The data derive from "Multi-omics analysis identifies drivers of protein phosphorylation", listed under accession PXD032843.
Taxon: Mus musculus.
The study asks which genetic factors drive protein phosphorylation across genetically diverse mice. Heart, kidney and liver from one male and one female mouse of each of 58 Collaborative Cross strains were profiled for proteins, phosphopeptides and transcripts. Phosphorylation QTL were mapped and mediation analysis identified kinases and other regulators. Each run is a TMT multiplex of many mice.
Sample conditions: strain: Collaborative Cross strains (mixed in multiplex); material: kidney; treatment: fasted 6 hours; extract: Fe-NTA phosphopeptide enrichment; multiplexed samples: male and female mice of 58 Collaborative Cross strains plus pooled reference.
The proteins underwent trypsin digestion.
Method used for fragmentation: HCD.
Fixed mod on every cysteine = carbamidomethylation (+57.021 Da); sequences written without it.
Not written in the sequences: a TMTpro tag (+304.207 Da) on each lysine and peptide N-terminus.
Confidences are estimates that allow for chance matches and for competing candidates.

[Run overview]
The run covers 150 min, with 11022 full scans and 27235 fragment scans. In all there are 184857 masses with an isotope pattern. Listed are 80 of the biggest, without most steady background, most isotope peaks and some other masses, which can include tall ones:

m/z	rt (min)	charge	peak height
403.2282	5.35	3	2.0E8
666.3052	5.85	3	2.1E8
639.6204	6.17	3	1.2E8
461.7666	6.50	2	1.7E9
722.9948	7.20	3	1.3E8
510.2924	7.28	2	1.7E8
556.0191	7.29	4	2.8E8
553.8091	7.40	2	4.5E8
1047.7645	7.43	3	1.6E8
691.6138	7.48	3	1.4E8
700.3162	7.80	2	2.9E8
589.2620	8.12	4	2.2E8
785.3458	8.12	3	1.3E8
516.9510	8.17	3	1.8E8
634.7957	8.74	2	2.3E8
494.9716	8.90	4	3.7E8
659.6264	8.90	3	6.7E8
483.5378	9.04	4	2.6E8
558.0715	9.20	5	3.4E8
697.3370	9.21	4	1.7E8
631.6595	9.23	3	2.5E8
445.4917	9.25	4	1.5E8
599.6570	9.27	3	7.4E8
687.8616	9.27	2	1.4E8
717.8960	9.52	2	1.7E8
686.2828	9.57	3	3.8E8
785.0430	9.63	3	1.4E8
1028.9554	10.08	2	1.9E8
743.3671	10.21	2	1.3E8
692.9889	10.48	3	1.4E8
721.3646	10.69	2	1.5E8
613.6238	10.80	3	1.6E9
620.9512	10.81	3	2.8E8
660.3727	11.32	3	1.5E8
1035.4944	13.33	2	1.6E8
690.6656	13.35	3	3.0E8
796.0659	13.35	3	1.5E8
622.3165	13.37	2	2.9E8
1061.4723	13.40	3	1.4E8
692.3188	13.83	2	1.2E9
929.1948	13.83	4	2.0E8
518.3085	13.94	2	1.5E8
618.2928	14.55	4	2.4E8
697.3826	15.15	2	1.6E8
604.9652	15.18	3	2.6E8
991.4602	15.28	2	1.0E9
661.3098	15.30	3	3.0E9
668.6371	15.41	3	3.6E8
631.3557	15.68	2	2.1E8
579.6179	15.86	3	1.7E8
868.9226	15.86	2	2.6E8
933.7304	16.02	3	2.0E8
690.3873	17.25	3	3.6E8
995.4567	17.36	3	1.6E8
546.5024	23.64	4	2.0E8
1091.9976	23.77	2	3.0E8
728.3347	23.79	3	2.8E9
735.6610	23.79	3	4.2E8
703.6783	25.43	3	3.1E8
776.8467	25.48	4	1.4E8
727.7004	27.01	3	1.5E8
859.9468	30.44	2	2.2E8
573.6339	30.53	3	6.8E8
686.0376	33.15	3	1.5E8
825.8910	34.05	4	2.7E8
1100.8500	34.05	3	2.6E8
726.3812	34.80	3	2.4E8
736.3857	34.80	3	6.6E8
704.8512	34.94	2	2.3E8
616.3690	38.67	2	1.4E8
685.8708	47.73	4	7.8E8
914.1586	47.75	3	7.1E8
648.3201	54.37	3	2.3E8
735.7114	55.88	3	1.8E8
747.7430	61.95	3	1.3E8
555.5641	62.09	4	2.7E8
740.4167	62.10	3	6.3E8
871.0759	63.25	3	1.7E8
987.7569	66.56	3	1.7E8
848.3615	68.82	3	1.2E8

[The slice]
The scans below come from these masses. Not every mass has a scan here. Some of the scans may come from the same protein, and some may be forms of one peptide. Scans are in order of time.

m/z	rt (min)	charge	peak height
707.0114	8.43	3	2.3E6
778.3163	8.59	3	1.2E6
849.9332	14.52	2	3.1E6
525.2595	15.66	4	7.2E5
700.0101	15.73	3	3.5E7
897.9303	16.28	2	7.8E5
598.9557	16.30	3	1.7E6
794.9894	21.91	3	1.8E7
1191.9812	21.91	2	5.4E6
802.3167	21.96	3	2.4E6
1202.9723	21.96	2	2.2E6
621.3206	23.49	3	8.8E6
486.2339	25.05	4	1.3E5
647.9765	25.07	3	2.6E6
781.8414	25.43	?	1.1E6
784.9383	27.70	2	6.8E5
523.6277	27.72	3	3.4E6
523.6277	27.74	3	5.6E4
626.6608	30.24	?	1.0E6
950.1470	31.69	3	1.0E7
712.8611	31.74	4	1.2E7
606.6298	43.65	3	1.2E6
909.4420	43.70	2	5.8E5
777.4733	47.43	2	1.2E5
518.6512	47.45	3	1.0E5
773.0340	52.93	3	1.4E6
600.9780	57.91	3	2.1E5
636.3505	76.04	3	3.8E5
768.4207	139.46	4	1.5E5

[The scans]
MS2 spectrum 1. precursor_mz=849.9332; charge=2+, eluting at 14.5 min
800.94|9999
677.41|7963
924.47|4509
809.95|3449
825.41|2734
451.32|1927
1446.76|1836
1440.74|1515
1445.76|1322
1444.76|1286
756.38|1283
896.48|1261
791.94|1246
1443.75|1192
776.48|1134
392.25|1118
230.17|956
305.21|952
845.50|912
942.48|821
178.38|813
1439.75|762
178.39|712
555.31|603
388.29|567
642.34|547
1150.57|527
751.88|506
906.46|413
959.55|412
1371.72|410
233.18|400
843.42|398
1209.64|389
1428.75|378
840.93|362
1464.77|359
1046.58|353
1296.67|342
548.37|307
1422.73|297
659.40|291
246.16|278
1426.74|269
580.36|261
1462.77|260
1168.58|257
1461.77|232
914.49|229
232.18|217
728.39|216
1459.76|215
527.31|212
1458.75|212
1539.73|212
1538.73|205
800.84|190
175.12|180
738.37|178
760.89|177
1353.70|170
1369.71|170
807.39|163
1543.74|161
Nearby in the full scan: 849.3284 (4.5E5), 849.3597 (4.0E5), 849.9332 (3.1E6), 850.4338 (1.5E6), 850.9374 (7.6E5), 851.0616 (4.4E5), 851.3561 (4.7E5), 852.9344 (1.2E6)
Peak identities: 451.32 is y1+ +K | 580.36 is y2+ +E | 677.41 is y3+ +P | 776.48 is y4+ +V | 392.25 is b1+ +S | 555.31 is b2+ +Y | 642.34 is b3+ +S | 756.38 is b4+ +N | 659.40 is y3-H2O+ | 845.50 is y5-H3PO4+ | 959.55 is y6-H3PO4+ | 1046.58 is y7-H3PO4+ | 1209.64 is y8-H3PO4+ | 738.37 is b4-H2O+ | 825.41 is b5-H3PO4+ | 924.47 is b6-H3PO4+ | 1150.57 is b8-H3PO4+ | 527.31 is a2+ | 728.39 is a4+ | 800.94 is prec-H3PO4++ | 840.93 is prec-H2O++ | 305.21 is intact tag
Assignment: SYSNS[Phospho]VPEK [high]

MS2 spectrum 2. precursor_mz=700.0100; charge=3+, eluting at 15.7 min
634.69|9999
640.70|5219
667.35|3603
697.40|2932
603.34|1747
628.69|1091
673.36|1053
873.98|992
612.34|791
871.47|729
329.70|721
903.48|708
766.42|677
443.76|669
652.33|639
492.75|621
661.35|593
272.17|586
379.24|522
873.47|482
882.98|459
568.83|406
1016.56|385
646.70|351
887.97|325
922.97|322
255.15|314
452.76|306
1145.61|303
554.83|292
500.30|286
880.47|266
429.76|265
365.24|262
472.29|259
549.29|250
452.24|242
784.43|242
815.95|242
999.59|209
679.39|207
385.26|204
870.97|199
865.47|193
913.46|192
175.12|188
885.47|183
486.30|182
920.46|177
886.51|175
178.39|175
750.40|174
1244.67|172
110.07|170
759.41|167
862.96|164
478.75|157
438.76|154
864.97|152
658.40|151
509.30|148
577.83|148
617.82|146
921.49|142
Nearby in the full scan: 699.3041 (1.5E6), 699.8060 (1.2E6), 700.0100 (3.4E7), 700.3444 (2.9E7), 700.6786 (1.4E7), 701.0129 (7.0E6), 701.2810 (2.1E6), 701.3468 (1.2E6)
Peak identities: 175.12 is y1+ +R | 272.17 is y2+ +P | 385.26 is y3+ +L | 472.29 is y4+ +S | 697.40 is y6+ +PQ | 492.75 is b5++ | 549.29 is b6++ +L | 617.82 is b7++ +H | 255.15 is y2-NH3+ | 679.39 is y6-H2O+ | 766.42 is y7-H3PO4+ | 903.48 is y8-H3PO4+ | 452.24 is y8-H3PO4++ | 1016.56 is y9-H3PO4+ | 1145.61 is y10-H3PO4+ | 1244.67 is y11-H3PO4+ | 658.40 is b3-H3PO4+ | 329.70 is b3-H3PO4++ | 379.24 is b4-H3PO4++ | 886.51 is b5-H3PO4+ | 443.76 is b5-H3PO4++ | 999.59 is b6-H3PO4+ | 500.30 is b6-H3PO4++ | 568.83 is b7-H3PO4++ | 652.33 is b8-H3PO4++ | 913.46 is b13-H3PO4++ | 667.35 is prec-H3PO4+++ | 110.07 is immonium H
Assignment: RQS[Phospho]VELHS[Phospho]PQSLPR [high]

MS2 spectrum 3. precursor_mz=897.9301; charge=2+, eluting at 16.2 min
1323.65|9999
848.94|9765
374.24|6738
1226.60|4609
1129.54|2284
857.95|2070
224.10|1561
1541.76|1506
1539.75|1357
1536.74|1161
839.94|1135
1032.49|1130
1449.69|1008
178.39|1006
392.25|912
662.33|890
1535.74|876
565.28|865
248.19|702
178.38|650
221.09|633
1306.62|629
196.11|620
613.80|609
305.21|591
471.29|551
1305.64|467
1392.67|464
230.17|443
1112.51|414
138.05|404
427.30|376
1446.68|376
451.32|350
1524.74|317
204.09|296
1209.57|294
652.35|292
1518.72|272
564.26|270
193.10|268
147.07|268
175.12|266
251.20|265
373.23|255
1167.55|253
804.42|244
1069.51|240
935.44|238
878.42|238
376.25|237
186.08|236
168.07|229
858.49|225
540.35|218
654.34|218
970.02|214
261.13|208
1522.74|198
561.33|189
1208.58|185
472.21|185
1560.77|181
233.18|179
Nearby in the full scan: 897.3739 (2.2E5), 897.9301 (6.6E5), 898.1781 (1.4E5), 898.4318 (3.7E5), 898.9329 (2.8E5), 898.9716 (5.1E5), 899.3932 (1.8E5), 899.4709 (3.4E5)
Peak identities: 175.12 is y1+ +R | 564.26 is y5+ | 878.42 is y9+ | 935.44 is y10+ +G | 1032.49 is y11+ +P | 1129.54 is y12+ +P | 565.28 is y12++ | 1226.60 is y13+ +P | 613.80 is y13++ | 1323.65 is y14+ +P | 662.33 is y14++ | 472.21 is b1+ +S[Phospho] | 1112.51 is y12-NH3+ | 1208.58 is y13-H2O+ | 1209.57 is y13-NH3+ | 1305.64 is y14-H2O+ | 1306.62 is y14-NH3+ | 471.29 is b2-H3PO4+ | 848.94 is prec-H3PO4++ | 305.21 is intact tag
Assignment: S[Phospho]PPPPGGGSLGMNSR [high]

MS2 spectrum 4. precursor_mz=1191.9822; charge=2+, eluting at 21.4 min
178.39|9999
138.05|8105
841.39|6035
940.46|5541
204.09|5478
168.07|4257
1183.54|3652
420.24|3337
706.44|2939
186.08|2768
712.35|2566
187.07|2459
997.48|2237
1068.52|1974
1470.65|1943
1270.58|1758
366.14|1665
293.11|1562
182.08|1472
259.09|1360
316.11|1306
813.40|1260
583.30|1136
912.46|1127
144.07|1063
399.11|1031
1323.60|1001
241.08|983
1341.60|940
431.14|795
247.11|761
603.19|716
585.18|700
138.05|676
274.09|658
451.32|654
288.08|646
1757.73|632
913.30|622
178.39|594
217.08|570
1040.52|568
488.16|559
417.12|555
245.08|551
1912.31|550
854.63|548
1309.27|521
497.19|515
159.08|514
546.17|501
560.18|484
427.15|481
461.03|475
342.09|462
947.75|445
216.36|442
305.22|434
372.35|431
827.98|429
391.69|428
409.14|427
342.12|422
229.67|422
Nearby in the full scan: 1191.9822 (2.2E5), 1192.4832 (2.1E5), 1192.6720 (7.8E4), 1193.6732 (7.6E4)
Peak identities: 182.08 is y1+ +Y | 497.19 is y4+ +GEE | 913.30 is y8+ | 420.24 is b1+ +D | 583.30 is b2+ +Y | 712.35 is b3+ +E | 841.39 is b4+ +E | 940.46 is b5+ +V | 997.48 is b6+ +G | 1068.52 is b7+ +A | 1183.54 is b8+ +D | 1270.58 is b9+ +S | 1341.60 is b10+ +A | 1470.65 is b11+ +E | 1757.73 is b14+ +GDD | 293.11 is y2-H2O+ | 1323.60 is b10-H2O+ | 813.40 is a4+ | 912.46 is a5+ | 1040.52 is a7+ | 288.08 is int. GDD | 316.11 is int. EGE | 417.12 is int. EGDD | 431.14 is int. DEGE | 305.22 is intact tag
Assignment: DYEEVGADSAEGDDEGEEY [high]

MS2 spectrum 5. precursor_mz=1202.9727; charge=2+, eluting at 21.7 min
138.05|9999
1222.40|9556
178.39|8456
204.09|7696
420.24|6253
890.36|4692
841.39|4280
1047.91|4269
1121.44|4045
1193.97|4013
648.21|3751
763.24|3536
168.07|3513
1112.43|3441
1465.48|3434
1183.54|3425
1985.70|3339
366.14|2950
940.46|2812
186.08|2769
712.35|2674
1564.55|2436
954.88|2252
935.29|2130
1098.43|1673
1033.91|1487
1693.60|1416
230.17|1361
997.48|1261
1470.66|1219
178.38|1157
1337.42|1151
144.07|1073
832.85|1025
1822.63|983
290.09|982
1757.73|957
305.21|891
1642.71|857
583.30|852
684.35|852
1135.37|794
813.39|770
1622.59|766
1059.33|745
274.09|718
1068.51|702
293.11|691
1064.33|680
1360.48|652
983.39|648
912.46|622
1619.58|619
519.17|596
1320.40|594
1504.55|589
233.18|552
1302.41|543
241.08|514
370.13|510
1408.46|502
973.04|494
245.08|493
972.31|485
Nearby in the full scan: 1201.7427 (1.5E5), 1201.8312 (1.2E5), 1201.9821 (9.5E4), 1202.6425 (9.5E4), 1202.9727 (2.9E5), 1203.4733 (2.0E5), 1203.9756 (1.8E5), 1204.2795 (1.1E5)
Against scan 4, the neutral mass is about 21.98 Da heavier. Shared peaks include scan 4's b3+, b4+, b5+, b6+, b7+, b8+, b11+ and b14+. Shifted by that mass: scan 4's y4+ to 519.17, y8+ to 935.29.
Peak identities: 519.17 is y4+ | 648.21 is y5+ +E | 763.24 is y6+ +D | 935.29 is y8+ +GD | 1064.33 is y9+ +E | 1135.37 is y10+ +A | 1222.40 is y11+ +S | 1337.42 is y12+ +D | 1408.46 is y13+ +A | 1465.48 is y14+ +G | 1564.55 is y15+ +V | 1693.60 is y16+ +E | 1822.63 is y17+ +E | 1985.70 is y18+ +Y | 420.24 is b1+ +D | 583.30 is b2+ +Y | 712.35 is b3+ +E | 841.39 is b4+ +E | 940.46 is b5+ +V | 997.48 is b6+ +G | 1068.51 is b7+ +A | 1183.54 is b8+ +D | 1470.66 is b11+ +SAE | 1642.71 is b13+ +GD | 1757.73 is b14+ +D | 684.35 is a3+ | 813.39 is a4+ | 912.46 is a5+ | 1193.97 is prec-H2O++ | 245.08 is int. DE | 293.11 is int. YE | 305.21 is intact tag
Assignment: DYEEVGADSAEGDDEGEEY, carrying a sodium ion in place of a proton (+21.982 Da) at an undetermined site [fairly high]

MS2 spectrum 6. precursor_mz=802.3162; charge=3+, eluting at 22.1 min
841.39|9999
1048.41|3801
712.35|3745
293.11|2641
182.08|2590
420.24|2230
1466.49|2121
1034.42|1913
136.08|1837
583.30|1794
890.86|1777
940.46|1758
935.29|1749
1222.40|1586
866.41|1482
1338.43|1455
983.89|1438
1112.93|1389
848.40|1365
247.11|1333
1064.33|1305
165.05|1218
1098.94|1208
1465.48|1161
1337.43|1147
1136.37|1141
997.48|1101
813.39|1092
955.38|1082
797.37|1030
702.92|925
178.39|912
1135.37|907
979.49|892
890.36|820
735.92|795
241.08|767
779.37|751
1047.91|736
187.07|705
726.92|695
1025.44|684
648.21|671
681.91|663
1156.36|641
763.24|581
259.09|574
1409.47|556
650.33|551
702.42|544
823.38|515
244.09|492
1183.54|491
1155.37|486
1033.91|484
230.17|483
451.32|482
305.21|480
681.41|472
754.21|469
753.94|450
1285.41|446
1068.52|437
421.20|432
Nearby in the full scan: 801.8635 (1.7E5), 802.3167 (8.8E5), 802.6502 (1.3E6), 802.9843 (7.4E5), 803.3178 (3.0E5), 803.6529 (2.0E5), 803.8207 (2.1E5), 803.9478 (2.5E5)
Same neutral mass as scan 5, in a different charge state and at about the same time. A modification may sit on another residue here, which would move the fragments between the two sites. Shared peaks include that scan's y5+, y6+, y8+, y9+, y10+, y11+, y12+ and y14+.
Peak identities: 182.08 is y1+ +Y | 648.21 is y5+ | 763.24 is y6+ +D | 935.29 is y8+ +GD | 1064.33 is y9+ +E | 1135.37 is y10+ +A | 1222.40 is y11+ +S | 1337.43 is y12+ +D | 1465.48 is y14+ +GA | 420.24 is b1+ +D | 583.30 is b2+ +Y | 712.35 is b3+ +E | 841.39 is b4+ +E | 940.46 is b5+ +V | 997.48 is b6+ +G | 1068.52 is b7+ +A | 1183.54 is b8+ +D | 293.11 is y2-H2O+ | 823.38 is b4-H2O+ | 813.39 is a4+ | 187.07 is int. AD | 241.08 is int. EE-H2O | 244.09 is int. GAD | 259.09 is int. EE | 136.08 is immonium Y | 305.21 is intact tag | 1136.37 is y10+ iso1 | 1338.43 is y12+ iso1
Assignment: DYEEVGADSAEGDDEGEEY plus a sodium ion in place of a proton (+21.982 Da), site not determined [fairly high]

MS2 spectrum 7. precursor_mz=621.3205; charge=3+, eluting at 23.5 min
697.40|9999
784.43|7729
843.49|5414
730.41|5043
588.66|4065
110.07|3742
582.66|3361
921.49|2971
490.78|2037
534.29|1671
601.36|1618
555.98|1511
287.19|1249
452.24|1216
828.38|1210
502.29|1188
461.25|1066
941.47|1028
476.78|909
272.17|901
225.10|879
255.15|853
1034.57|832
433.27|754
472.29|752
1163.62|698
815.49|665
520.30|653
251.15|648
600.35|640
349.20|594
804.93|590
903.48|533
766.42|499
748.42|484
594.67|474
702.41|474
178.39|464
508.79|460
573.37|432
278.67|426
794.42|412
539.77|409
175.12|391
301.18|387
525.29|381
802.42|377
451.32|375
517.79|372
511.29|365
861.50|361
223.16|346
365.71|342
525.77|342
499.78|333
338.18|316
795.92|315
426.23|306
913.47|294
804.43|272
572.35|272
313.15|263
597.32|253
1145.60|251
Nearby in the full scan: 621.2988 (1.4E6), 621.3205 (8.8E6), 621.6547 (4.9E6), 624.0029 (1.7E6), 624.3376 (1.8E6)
Relative to scan 2, the neutral mass is about 236.07 Da lighter. Recurring here: that scan's y1+, y2+, y4+ and y6+.
Peak identities: 175.12 is y1+ +R | 272.17 is y2+ +P | 472.29 is y4+ +SL | 600.35 is y5+ +Q | 697.40 is y6+ +P | 349.20 is y6++ | 784.43 is y7+ +S | 921.49 is y8+ +H | 461.25 is y8++ | 1034.57 is y9+ +L | 517.79 is y9++ | 1163.62 is y10+ +E | 433.27 is b1+ +Q | 828.38 is b4+ +S[Phospho]VE | 941.47 is b5+ +L | 539.77 is b6++ +H | 255.15 is y2-NH3+ | 766.42 is y7-H2O+ | 903.48 is y8-H2O+ | 452.24 is y8-H2O++ | 508.79 is y9-H2O++ | 1145.60 is y10-H2O+ | 502.29 is b2-H3PO4+ | 601.36 is b3-H3PO4+ | 730.41 is b4-H3PO4+ | 843.49 is b5-H3PO4+ | 490.78 is b6-H3PO4++ | 534.29 is b7-H3PO4++ | 913.47 is a5+ | 588.66 is prec-H3PO4+++ | 223.16 is int. LH-CO | 225.10 is int. HS | 251.15 is int. LH | 313.15 is int. SPQ | 338.18 is int. LHS | 426.23 is int. PQSL | 110.07 is immonium H
Assignment: QS[Phospho]VELHSPQSLPR [high]

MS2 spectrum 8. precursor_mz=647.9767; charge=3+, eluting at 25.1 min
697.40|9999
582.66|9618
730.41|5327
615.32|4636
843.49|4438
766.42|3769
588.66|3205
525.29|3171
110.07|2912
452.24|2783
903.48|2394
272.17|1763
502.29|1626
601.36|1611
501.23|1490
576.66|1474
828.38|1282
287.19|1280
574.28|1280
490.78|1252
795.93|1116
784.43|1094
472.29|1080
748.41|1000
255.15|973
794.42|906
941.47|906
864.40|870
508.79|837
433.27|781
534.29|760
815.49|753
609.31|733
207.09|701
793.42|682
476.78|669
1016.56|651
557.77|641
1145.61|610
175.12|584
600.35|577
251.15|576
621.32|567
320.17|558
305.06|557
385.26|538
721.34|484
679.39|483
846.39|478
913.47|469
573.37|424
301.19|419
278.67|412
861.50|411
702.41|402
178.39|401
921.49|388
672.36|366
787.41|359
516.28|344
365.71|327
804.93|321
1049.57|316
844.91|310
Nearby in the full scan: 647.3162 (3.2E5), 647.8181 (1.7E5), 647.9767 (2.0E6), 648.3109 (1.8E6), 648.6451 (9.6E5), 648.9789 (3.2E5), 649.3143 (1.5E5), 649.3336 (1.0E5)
Relative to scan 7, the neutral mass is about 79.97 Da heavier. Recurring here: scan 7's b1+, b4+, b5+, y1+, y2+, y4+, y5+ and y6+. Shifted by that mass, divided by the ion's charge: that scan's y7+ to 864.40, y8++ to 501.23, y9++ to 557.77.
Peak identities: 175.12 is y1+ +R | 272.17 is y2+ +P | 385.26 is y3+ +L | 472.29 is y4+ +S | 600.35 is y5+ +Q | 697.40 is y6+ +P | 864.40 is y7+ +S[Phospho] | 501.23 is y8++ +H | 557.77 is y9++ +L | 433.27 is b1+ +Q | 828.38 is b4+ +S[Phospho]VE | 941.47 is b5+ +L | 255.15 is y2-NH3+ | 679.39 is y6-H2O+ | 766.42 is y7-H3PO4+ | 846.39 is y7-H2O+ | 903.48 is y8-H3PO4+ | 452.24 is y8-H3PO4++ | 1016.56 is y9-H3PO4+ | 508.79 is y9-H3PO4++ | 1145.61 is y10-H3PO4+ | 502.29 is b2-H3PO4+ | 601.36 is b3-H3PO4+ | 730.41 is b4-H3PO4+ | 843.49 is b5-H3PO4+ | 490.78 is b6-H3PO4++ | 574.28 is b7-H3PO4++ | 913.47 is a5+ | 615.32 is prec-H3PO4+++ | 251.15 is int. LH | 305.06 is int. HS[Phospho] | 110.07 is immonium H
Assignment: QS[Phospho]VELHS[Phospho]PQSLPR [high]

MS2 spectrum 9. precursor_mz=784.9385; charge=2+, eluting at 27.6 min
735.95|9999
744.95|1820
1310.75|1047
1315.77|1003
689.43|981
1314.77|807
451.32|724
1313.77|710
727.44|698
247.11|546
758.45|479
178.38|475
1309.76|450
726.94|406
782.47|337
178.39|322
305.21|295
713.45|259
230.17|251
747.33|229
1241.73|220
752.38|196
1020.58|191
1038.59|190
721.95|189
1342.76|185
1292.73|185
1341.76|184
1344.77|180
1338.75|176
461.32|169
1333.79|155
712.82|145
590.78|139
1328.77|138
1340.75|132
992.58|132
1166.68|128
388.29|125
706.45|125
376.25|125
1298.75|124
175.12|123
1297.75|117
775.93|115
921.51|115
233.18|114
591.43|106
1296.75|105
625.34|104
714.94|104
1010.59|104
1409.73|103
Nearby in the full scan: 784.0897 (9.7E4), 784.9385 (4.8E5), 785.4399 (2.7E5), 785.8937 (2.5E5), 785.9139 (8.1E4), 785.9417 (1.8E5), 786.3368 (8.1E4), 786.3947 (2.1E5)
Peak identities: 451.32 is y1+ +K | 713.45 is y3+ +YV | 461.32 is b1+ +R | 689.43 is b3+ +ID | 782.47 is y4-H3PO4+ | 1010.59 is y6-H3PO4+ | 758.45 is b4-H3PO4+ | 921.51 is b5-H3PO4+ | 1020.58 is b6-H3PO4+ | 735.95 is prec-H3PO4++ | 775.93 is prec-H2O++ | 305.21 is intact tag
Assignment: RIDS[Phospho]YVK [high]

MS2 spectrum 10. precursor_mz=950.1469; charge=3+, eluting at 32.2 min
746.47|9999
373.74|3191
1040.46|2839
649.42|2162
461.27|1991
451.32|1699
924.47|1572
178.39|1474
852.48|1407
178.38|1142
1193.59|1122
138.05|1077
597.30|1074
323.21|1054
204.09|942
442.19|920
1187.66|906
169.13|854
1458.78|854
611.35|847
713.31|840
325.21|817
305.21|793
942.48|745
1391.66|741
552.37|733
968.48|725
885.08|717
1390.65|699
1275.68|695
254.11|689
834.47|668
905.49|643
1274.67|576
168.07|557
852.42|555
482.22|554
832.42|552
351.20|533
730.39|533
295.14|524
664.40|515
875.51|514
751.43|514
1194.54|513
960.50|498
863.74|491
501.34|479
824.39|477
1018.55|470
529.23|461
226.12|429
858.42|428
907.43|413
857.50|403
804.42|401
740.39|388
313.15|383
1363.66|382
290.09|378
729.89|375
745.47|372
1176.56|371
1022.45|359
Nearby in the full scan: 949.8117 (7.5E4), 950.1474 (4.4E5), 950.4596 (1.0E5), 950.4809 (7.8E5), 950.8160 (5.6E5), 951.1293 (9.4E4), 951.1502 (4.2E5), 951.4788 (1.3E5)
Peak identities: 451.32 is y1+ +K | 552.37 is y2+ +T | 649.42 is y3+ +P | 325.21 is y3++ | 746.47 is y4+ +P | 373.74 is y4++ | 875.51 is y5+ +E | 1187.66 is y8+ +PSQ | 1458.78 is y11+ +PSS | 729.89 is y11++ | 824.39 is b5+ | 1040.46 is b7+ +TD | 1194.54 is b9+ +PG | 1390.65 is b11+ +PV | 857.50 is y5-H2O+ | 461.27 is b2-H3PO4+ | 907.43 is b6-H2O+ | 942.48 is b7-H3PO4+ | 1022.45 is b7-H2O+ | 295.14 is int. PSQ-H2O | 313.15 is int. PSQ | 351.20 is int. PGPV | 442.19 is int. PSQE | 482.22 is int. PPATD | 305.21 is intact tag | 730.39 is y11++ iso1 | 1391.66 is b11+ iso1
Assignment: SS[Phospho]PPATDPGPVPSSPSQEPPTK [fairly high] / S[Phospho]SPPATDPGPVPSSPSQEPPTK [very low]

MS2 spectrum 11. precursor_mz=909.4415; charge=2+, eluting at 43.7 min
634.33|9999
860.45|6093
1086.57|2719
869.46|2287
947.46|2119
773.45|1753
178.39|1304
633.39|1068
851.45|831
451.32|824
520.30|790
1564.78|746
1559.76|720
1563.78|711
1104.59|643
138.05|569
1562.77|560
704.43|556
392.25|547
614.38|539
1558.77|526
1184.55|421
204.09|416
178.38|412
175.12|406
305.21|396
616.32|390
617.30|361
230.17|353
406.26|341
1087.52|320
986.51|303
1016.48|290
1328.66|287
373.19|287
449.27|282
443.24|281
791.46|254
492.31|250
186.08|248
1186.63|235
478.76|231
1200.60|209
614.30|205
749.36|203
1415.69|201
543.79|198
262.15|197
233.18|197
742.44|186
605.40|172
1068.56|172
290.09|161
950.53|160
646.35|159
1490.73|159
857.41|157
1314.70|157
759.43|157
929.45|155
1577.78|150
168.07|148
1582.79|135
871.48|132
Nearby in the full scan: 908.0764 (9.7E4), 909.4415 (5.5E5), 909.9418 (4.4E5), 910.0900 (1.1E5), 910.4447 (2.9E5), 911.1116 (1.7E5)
Peak identities: 175.12 is y1+ +R | 262.15 is y2+ +S | 634.33 is y5+ +PFQ | 749.36 is y6+ +D | 947.46 is y8+ +PT | 392.25 is b1+ +S | 449.27 is b2+ +G | 520.30 is b3+ +A | 633.39 is b4+ +L | 704.43 is b5+ +A | 1184.55 is b9+ | 373.19 is y3-NH3+ | 616.32 is y5-H2O+ | 617.30 is y5-NH3+ | 929.45 is y8-H2O+ | 1016.48 is y9-H3PO4+ | 1087.52 is y10-H3PO4+ | 1200.60 is y11-H3PO4+ | 1328.66 is y13-H3PO4+ | 773.45 is b6-H3PO4+ | 1086.57 is b9-H3PO4+ | 492.31 is a3+ | 605.40 is a4+ | 860.45 is prec-H3PO4++ | 305.21 is intact tag
Assignment: SGALAS[Phospho]PTDPFQSR [high]

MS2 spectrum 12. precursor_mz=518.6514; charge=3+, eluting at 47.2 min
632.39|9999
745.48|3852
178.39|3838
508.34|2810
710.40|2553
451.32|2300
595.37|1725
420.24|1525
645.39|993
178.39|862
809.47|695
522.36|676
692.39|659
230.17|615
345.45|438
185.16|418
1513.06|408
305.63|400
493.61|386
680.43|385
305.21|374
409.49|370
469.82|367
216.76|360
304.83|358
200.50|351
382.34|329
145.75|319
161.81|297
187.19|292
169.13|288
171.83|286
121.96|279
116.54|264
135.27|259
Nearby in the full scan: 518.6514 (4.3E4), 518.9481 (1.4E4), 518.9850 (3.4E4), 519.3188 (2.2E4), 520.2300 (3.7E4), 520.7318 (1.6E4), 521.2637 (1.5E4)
Peak identities: 451.32 is y1+ +K | 508.34 is y2+ +G | 595.37 is y3+ +S | 710.40 is y4+ +D | 809.47 is y5+ +V | 420.24 is b1+ +D | 632.39 is b3+ +VI | 745.48 is b4+ +I | 692.39 is y4-H2O+ | 305.21 is intact tag
Assignment: DVIIVDSGK [high]

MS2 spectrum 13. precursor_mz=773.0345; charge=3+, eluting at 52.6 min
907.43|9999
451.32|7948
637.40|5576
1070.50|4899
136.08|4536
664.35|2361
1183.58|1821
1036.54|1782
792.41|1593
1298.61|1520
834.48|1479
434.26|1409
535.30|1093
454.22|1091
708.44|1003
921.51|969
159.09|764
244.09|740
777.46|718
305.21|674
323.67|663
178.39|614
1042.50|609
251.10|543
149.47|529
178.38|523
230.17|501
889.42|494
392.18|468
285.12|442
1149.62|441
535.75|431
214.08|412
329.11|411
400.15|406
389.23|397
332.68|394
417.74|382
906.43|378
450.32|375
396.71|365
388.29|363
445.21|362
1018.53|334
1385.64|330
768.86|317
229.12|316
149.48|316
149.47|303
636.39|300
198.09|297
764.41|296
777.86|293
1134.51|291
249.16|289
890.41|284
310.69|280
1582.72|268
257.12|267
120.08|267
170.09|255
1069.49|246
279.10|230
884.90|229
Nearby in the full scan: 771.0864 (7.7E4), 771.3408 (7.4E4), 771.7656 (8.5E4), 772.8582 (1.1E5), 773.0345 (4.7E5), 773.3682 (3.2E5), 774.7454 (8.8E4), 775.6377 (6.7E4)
Peak identities: 451.32 is y1+ +K | 637.40 is y2+ +W | 708.44 is y3+ +A | 1134.51 is y7+ | 434.26 is b1+ +E | 535.30 is b2+ +T | 664.35 is b3+ +E | 792.41 is b4+ +Q | 907.43 is b5+ +D | 1070.50 is b6+ +Y | 1183.58 is b7+ +L | 1298.61 is b8+ +D | 1385.64 is b9+ +S | 310.69 is y2-NH3++ | 777.46 is y4-H3PO4+ | 389.23 is y4-H3PO4++ | 834.48 is y5-H3PO4+ | 417.74 is y5-H3PO4++ | 921.51 is y6-H3PO4+ | 1036.54 is y7-H3PO4+ | 1149.62 is y8-H3PO4+ | 889.42 is b5-H2O+ | 890.41 is b5-NH3+ | 1582.72 is b12-H3PO4+ | 764.41 is a4+ | 1042.50 is a6+ | 229.12 is int. LD | 244.09 is int. QD | 251.10 is int. DY-CO | 279.10 is int. DY | 392.18 is int. DYL | 136.08 is immonium Y | 159.09 is immonium W | 305.21 is intact tag
Assignment: ETEQDYLDSGS[Phospho]AWK [high]

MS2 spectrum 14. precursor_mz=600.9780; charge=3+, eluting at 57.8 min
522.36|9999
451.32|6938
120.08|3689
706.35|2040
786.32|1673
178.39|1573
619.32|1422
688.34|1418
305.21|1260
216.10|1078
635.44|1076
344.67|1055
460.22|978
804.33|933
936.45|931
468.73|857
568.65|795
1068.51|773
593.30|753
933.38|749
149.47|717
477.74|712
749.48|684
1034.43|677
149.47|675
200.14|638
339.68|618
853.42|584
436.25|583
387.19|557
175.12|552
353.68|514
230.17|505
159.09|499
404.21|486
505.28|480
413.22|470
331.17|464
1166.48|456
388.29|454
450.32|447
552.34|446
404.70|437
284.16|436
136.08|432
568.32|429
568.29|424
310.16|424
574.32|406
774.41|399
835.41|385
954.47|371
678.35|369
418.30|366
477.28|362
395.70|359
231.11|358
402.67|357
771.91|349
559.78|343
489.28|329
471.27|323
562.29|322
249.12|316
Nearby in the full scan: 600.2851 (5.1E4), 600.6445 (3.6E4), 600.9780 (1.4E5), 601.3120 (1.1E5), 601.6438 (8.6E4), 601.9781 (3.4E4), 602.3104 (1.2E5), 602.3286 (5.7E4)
Peak identities: 451.32 is y1+ +K | 522.36 is y2+ +A | 635.44 is y3+ +I | 749.48 is y4+ +N | 436.25 is b1+ +M | 804.33 is b4+ +S[Phospho]NS | 1166.48 is b7+ +FTN | 505.28 is b2-H3PO4+ | 619.32 is b3-H3PO4+ | 706.35 is b4-H3PO4+ | 786.32 is b4-H2O+ | 853.42 is b5-H3PO4+ | 933.38 is b5-H2O+ | 954.47 is b6-H3PO4+ | 1034.43 is b6-H2O+ | 1068.51 is b7-H3PO4+ | 568.32 is prec-H3PO4+++ | 216.10 is int. TN | 231.11 is int. FT-H2O | 249.12 is int. FT | 120.08 is immonium F | 305.21 is intact tag | 568.65 is prec-H3PO4+++ iso1
Assignment: MS[Phospho]NSFTNIAK [high]

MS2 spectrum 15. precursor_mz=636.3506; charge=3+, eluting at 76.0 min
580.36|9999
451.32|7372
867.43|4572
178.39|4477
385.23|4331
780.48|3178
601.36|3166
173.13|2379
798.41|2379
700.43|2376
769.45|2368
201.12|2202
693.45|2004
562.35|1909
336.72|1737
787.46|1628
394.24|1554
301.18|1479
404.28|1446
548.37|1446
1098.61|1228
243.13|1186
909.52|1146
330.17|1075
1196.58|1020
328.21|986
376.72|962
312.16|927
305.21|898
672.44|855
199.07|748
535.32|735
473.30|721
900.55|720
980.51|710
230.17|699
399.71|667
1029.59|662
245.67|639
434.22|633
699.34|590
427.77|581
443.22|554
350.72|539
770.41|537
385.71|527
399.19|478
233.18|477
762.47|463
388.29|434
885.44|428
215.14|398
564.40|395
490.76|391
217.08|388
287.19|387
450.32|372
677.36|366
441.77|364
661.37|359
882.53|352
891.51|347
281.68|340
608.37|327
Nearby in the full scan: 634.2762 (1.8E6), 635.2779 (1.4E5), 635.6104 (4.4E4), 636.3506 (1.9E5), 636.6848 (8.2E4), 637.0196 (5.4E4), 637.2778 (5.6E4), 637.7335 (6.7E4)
Peak identities: 451.32 is y1+ +K | 580.36 is y2+ +E | 693.45 is y3+ +L | 780.48 is y4+ +S | 909.52 is y5+ +E | 404.28 is b1+ +V | 699.34 is b3+ +S[Phospho]Q | 798.41 is b4+ +V | 885.44 is b5+ +S | 562.35 is y2-H2O+ | 281.68 is y2-H2O++ | 762.47 is y4-H2O+ | 891.51 is y5-H2O+ | 473.30 is b2-H3PO4+ | 601.36 is b3-H3PO4+ | 700.43 is b4-H3PO4+ | 787.46 is b5-H3PO4+ | 867.43 is b5-H2O+ | 900.55 is b6-H3PO4+ | 980.51 is b6-H2O+ | 1029.59 is b7-H3PO4+ | 1196.58 is b8-H2O+ | 770.41 is a4+ | 173.13 is int. SL-CO | 199.07 is int. ES-H2O | 201.12 is int. SL | 215.14 is int. LE-CO | 217.08 is int. ES | 243.13 is int. LE | 312.16 is int. SLE-H2O | 330.17 is int. SLE | 305.21 is intact tag
Assignment: VS[Phospho]QVSLESLEK [high]

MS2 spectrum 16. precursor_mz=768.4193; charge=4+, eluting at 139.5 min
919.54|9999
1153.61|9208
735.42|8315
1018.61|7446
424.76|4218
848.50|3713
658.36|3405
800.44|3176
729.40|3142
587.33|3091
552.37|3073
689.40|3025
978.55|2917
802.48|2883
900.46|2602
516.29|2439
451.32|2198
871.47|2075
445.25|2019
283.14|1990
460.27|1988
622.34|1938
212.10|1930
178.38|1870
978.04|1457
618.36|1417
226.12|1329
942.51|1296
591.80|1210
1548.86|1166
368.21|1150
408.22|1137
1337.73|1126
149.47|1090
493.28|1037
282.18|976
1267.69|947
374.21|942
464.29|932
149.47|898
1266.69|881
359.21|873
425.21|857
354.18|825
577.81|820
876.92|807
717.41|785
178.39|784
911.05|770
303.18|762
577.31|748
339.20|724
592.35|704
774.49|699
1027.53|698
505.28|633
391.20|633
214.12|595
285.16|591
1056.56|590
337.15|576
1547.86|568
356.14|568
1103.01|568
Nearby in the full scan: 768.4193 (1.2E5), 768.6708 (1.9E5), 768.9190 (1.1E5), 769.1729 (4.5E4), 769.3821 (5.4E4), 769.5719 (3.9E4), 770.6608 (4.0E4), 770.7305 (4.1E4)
Peak identities: 303.18 is y3+ +AGR | 374.21 is y4+ +A | 445.25 is y5+ +A | 516.29 is y6+ +A | 587.33 is y7+ +A | 658.36 is y8+ +A | 729.40 is y9+ +A | 800.44 is y10+ +A | 871.47 is y11+ +A | 942.51 is y12+ +A | 1056.56 is y13+ +N | 1153.61 is y14+ +P | 577.31 is y14++ | 1266.69 is y15+ +I | 1337.73 is y16+ +A | 1547.86 is y18+ +PL | 622.34 is b3+ +ETS | 735.42 is b4+ +L | 848.50 is b5+ +L | 919.54 is b6+ +A | 1018.61 is b7+ +V | 978.04 is y23-H3PO4++ | 717.41 is b4-H2O+ | 212.10 is int. PN | 214.12 is int. AAA | 226.12 is int. PGA | 282.18 is int. PLA | 283.14 is int. PNA | 285.16 is int. AAAA | 339.20 is int. PGAL | 354.18 is int. PNAA | 425.21 is int. PNAAA | 577.81 is y14++ iso1 | 978.55 is y23-H3PO4++ iso1 | 1267.69 is y15+ iso1
Assignment: ETSLLAVPGALS[Phospho]PLAIPNAAAAAAAAAAGR [high]

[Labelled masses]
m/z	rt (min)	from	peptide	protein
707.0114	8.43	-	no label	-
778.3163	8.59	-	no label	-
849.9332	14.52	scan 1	SYSNS[Phospho]VPEK	Slc5a12
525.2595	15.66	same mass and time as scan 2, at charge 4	RQS[Phospho]VELHS[Phospho]PQSLPR	Aqp2
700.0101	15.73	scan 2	RQS[Phospho]VELHS[Phospho]PQSLPR	Aqp2
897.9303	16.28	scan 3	S[Phospho]PPPPGGGSLGMNSR	Mef2a
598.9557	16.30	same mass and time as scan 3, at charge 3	S[Phospho]PPPPGGGSLGMNSR	Mef2a
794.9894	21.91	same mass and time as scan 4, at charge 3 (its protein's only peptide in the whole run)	DYEEVGADSAEGDDEGEEY	Tuba1c (rests on one peptide)
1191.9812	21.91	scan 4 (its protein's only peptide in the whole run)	DYEEVGADSAEGDDEGEEY	Tuba1c (rests on one peptide)
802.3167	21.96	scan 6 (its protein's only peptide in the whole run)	DYEEVGADSAEGDDEGEEY + a sodium ion in place of a proton (+21.982 Da) (site open)	Tuba1c (rests on one peptide)
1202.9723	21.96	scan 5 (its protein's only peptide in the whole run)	DYEEVGADSAEGDDEGEEY, carrying a sodium ion in place of a proton (+21.982 Da) at an undetermined site	Tuba1c (rests on one peptide)
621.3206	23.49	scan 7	QS[Phospho]VELHSPQSLPR	Aqp2
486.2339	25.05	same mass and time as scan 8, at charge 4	QS[Phospho]VELHS[Phospho]PQSLPR	Aqp2
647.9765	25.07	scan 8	QS[Phospho]VELHS[Phospho]PQSLPR	Aqp2
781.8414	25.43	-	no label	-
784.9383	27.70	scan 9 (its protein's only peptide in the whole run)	RIDS[Phospho]YVK	Rhbdf1 (rests on one peptide)
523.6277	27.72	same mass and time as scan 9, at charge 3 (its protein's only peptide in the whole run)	RIDS[Phospho]YVK	Rhbdf1 (rests on one peptide)
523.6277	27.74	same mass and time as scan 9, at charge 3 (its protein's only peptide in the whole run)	RIDS[Phospho]YVK	Rhbdf1 (rests on one peptide)
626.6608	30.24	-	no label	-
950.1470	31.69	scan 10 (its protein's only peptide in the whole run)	SS[Phospho]PPATDPGPVPSSPSQEPPTK (site uncertain)	Ubxn1 (rests on one peptide)
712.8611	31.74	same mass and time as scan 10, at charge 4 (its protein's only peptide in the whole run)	SS[Phospho]PPATDPGPVPSSPSQEPPTK (site uncertain)	Ubxn1 (rests on one peptide)
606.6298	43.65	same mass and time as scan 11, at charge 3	SGALAS[Phospho]PTDPFQSR	Trim47
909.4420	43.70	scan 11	SGALAS[Phospho]PTDPFQSR	Trim47
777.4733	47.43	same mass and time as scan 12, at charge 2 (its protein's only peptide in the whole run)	DVIIVDSGK	Ppib (rests on one peptide)
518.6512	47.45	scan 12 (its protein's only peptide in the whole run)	DVIIVDSGK	Ppib (rests on one peptide)
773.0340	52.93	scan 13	ETEQDYLDSGS[Phospho]AWK	Slc5a12
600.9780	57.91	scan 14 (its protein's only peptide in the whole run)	MS[Phospho]NSFTNIAK	Veph1 (rests on one peptide)
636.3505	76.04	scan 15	VS[Phospho]QVSLESLEK	Nes
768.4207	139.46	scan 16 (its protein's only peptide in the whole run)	ETSLLAVPGALS[Phospho]PLAIPNAAAAAAAAAAGR	Ptbp2 (rests on one peptide)

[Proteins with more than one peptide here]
- Scans 1 and 13: 2 peptides of Sodium-coupled monocarboxylate transporter 2 (Slc5a12, Q49B93). These scans cover residues 566-579 and 607-615 of its 619 residues.
- Scans 2, 7 and 8: 2 peptides of Aquaporin-2 (Aqp2, P56402). These scans cover residues 254-267 of its 271 residues.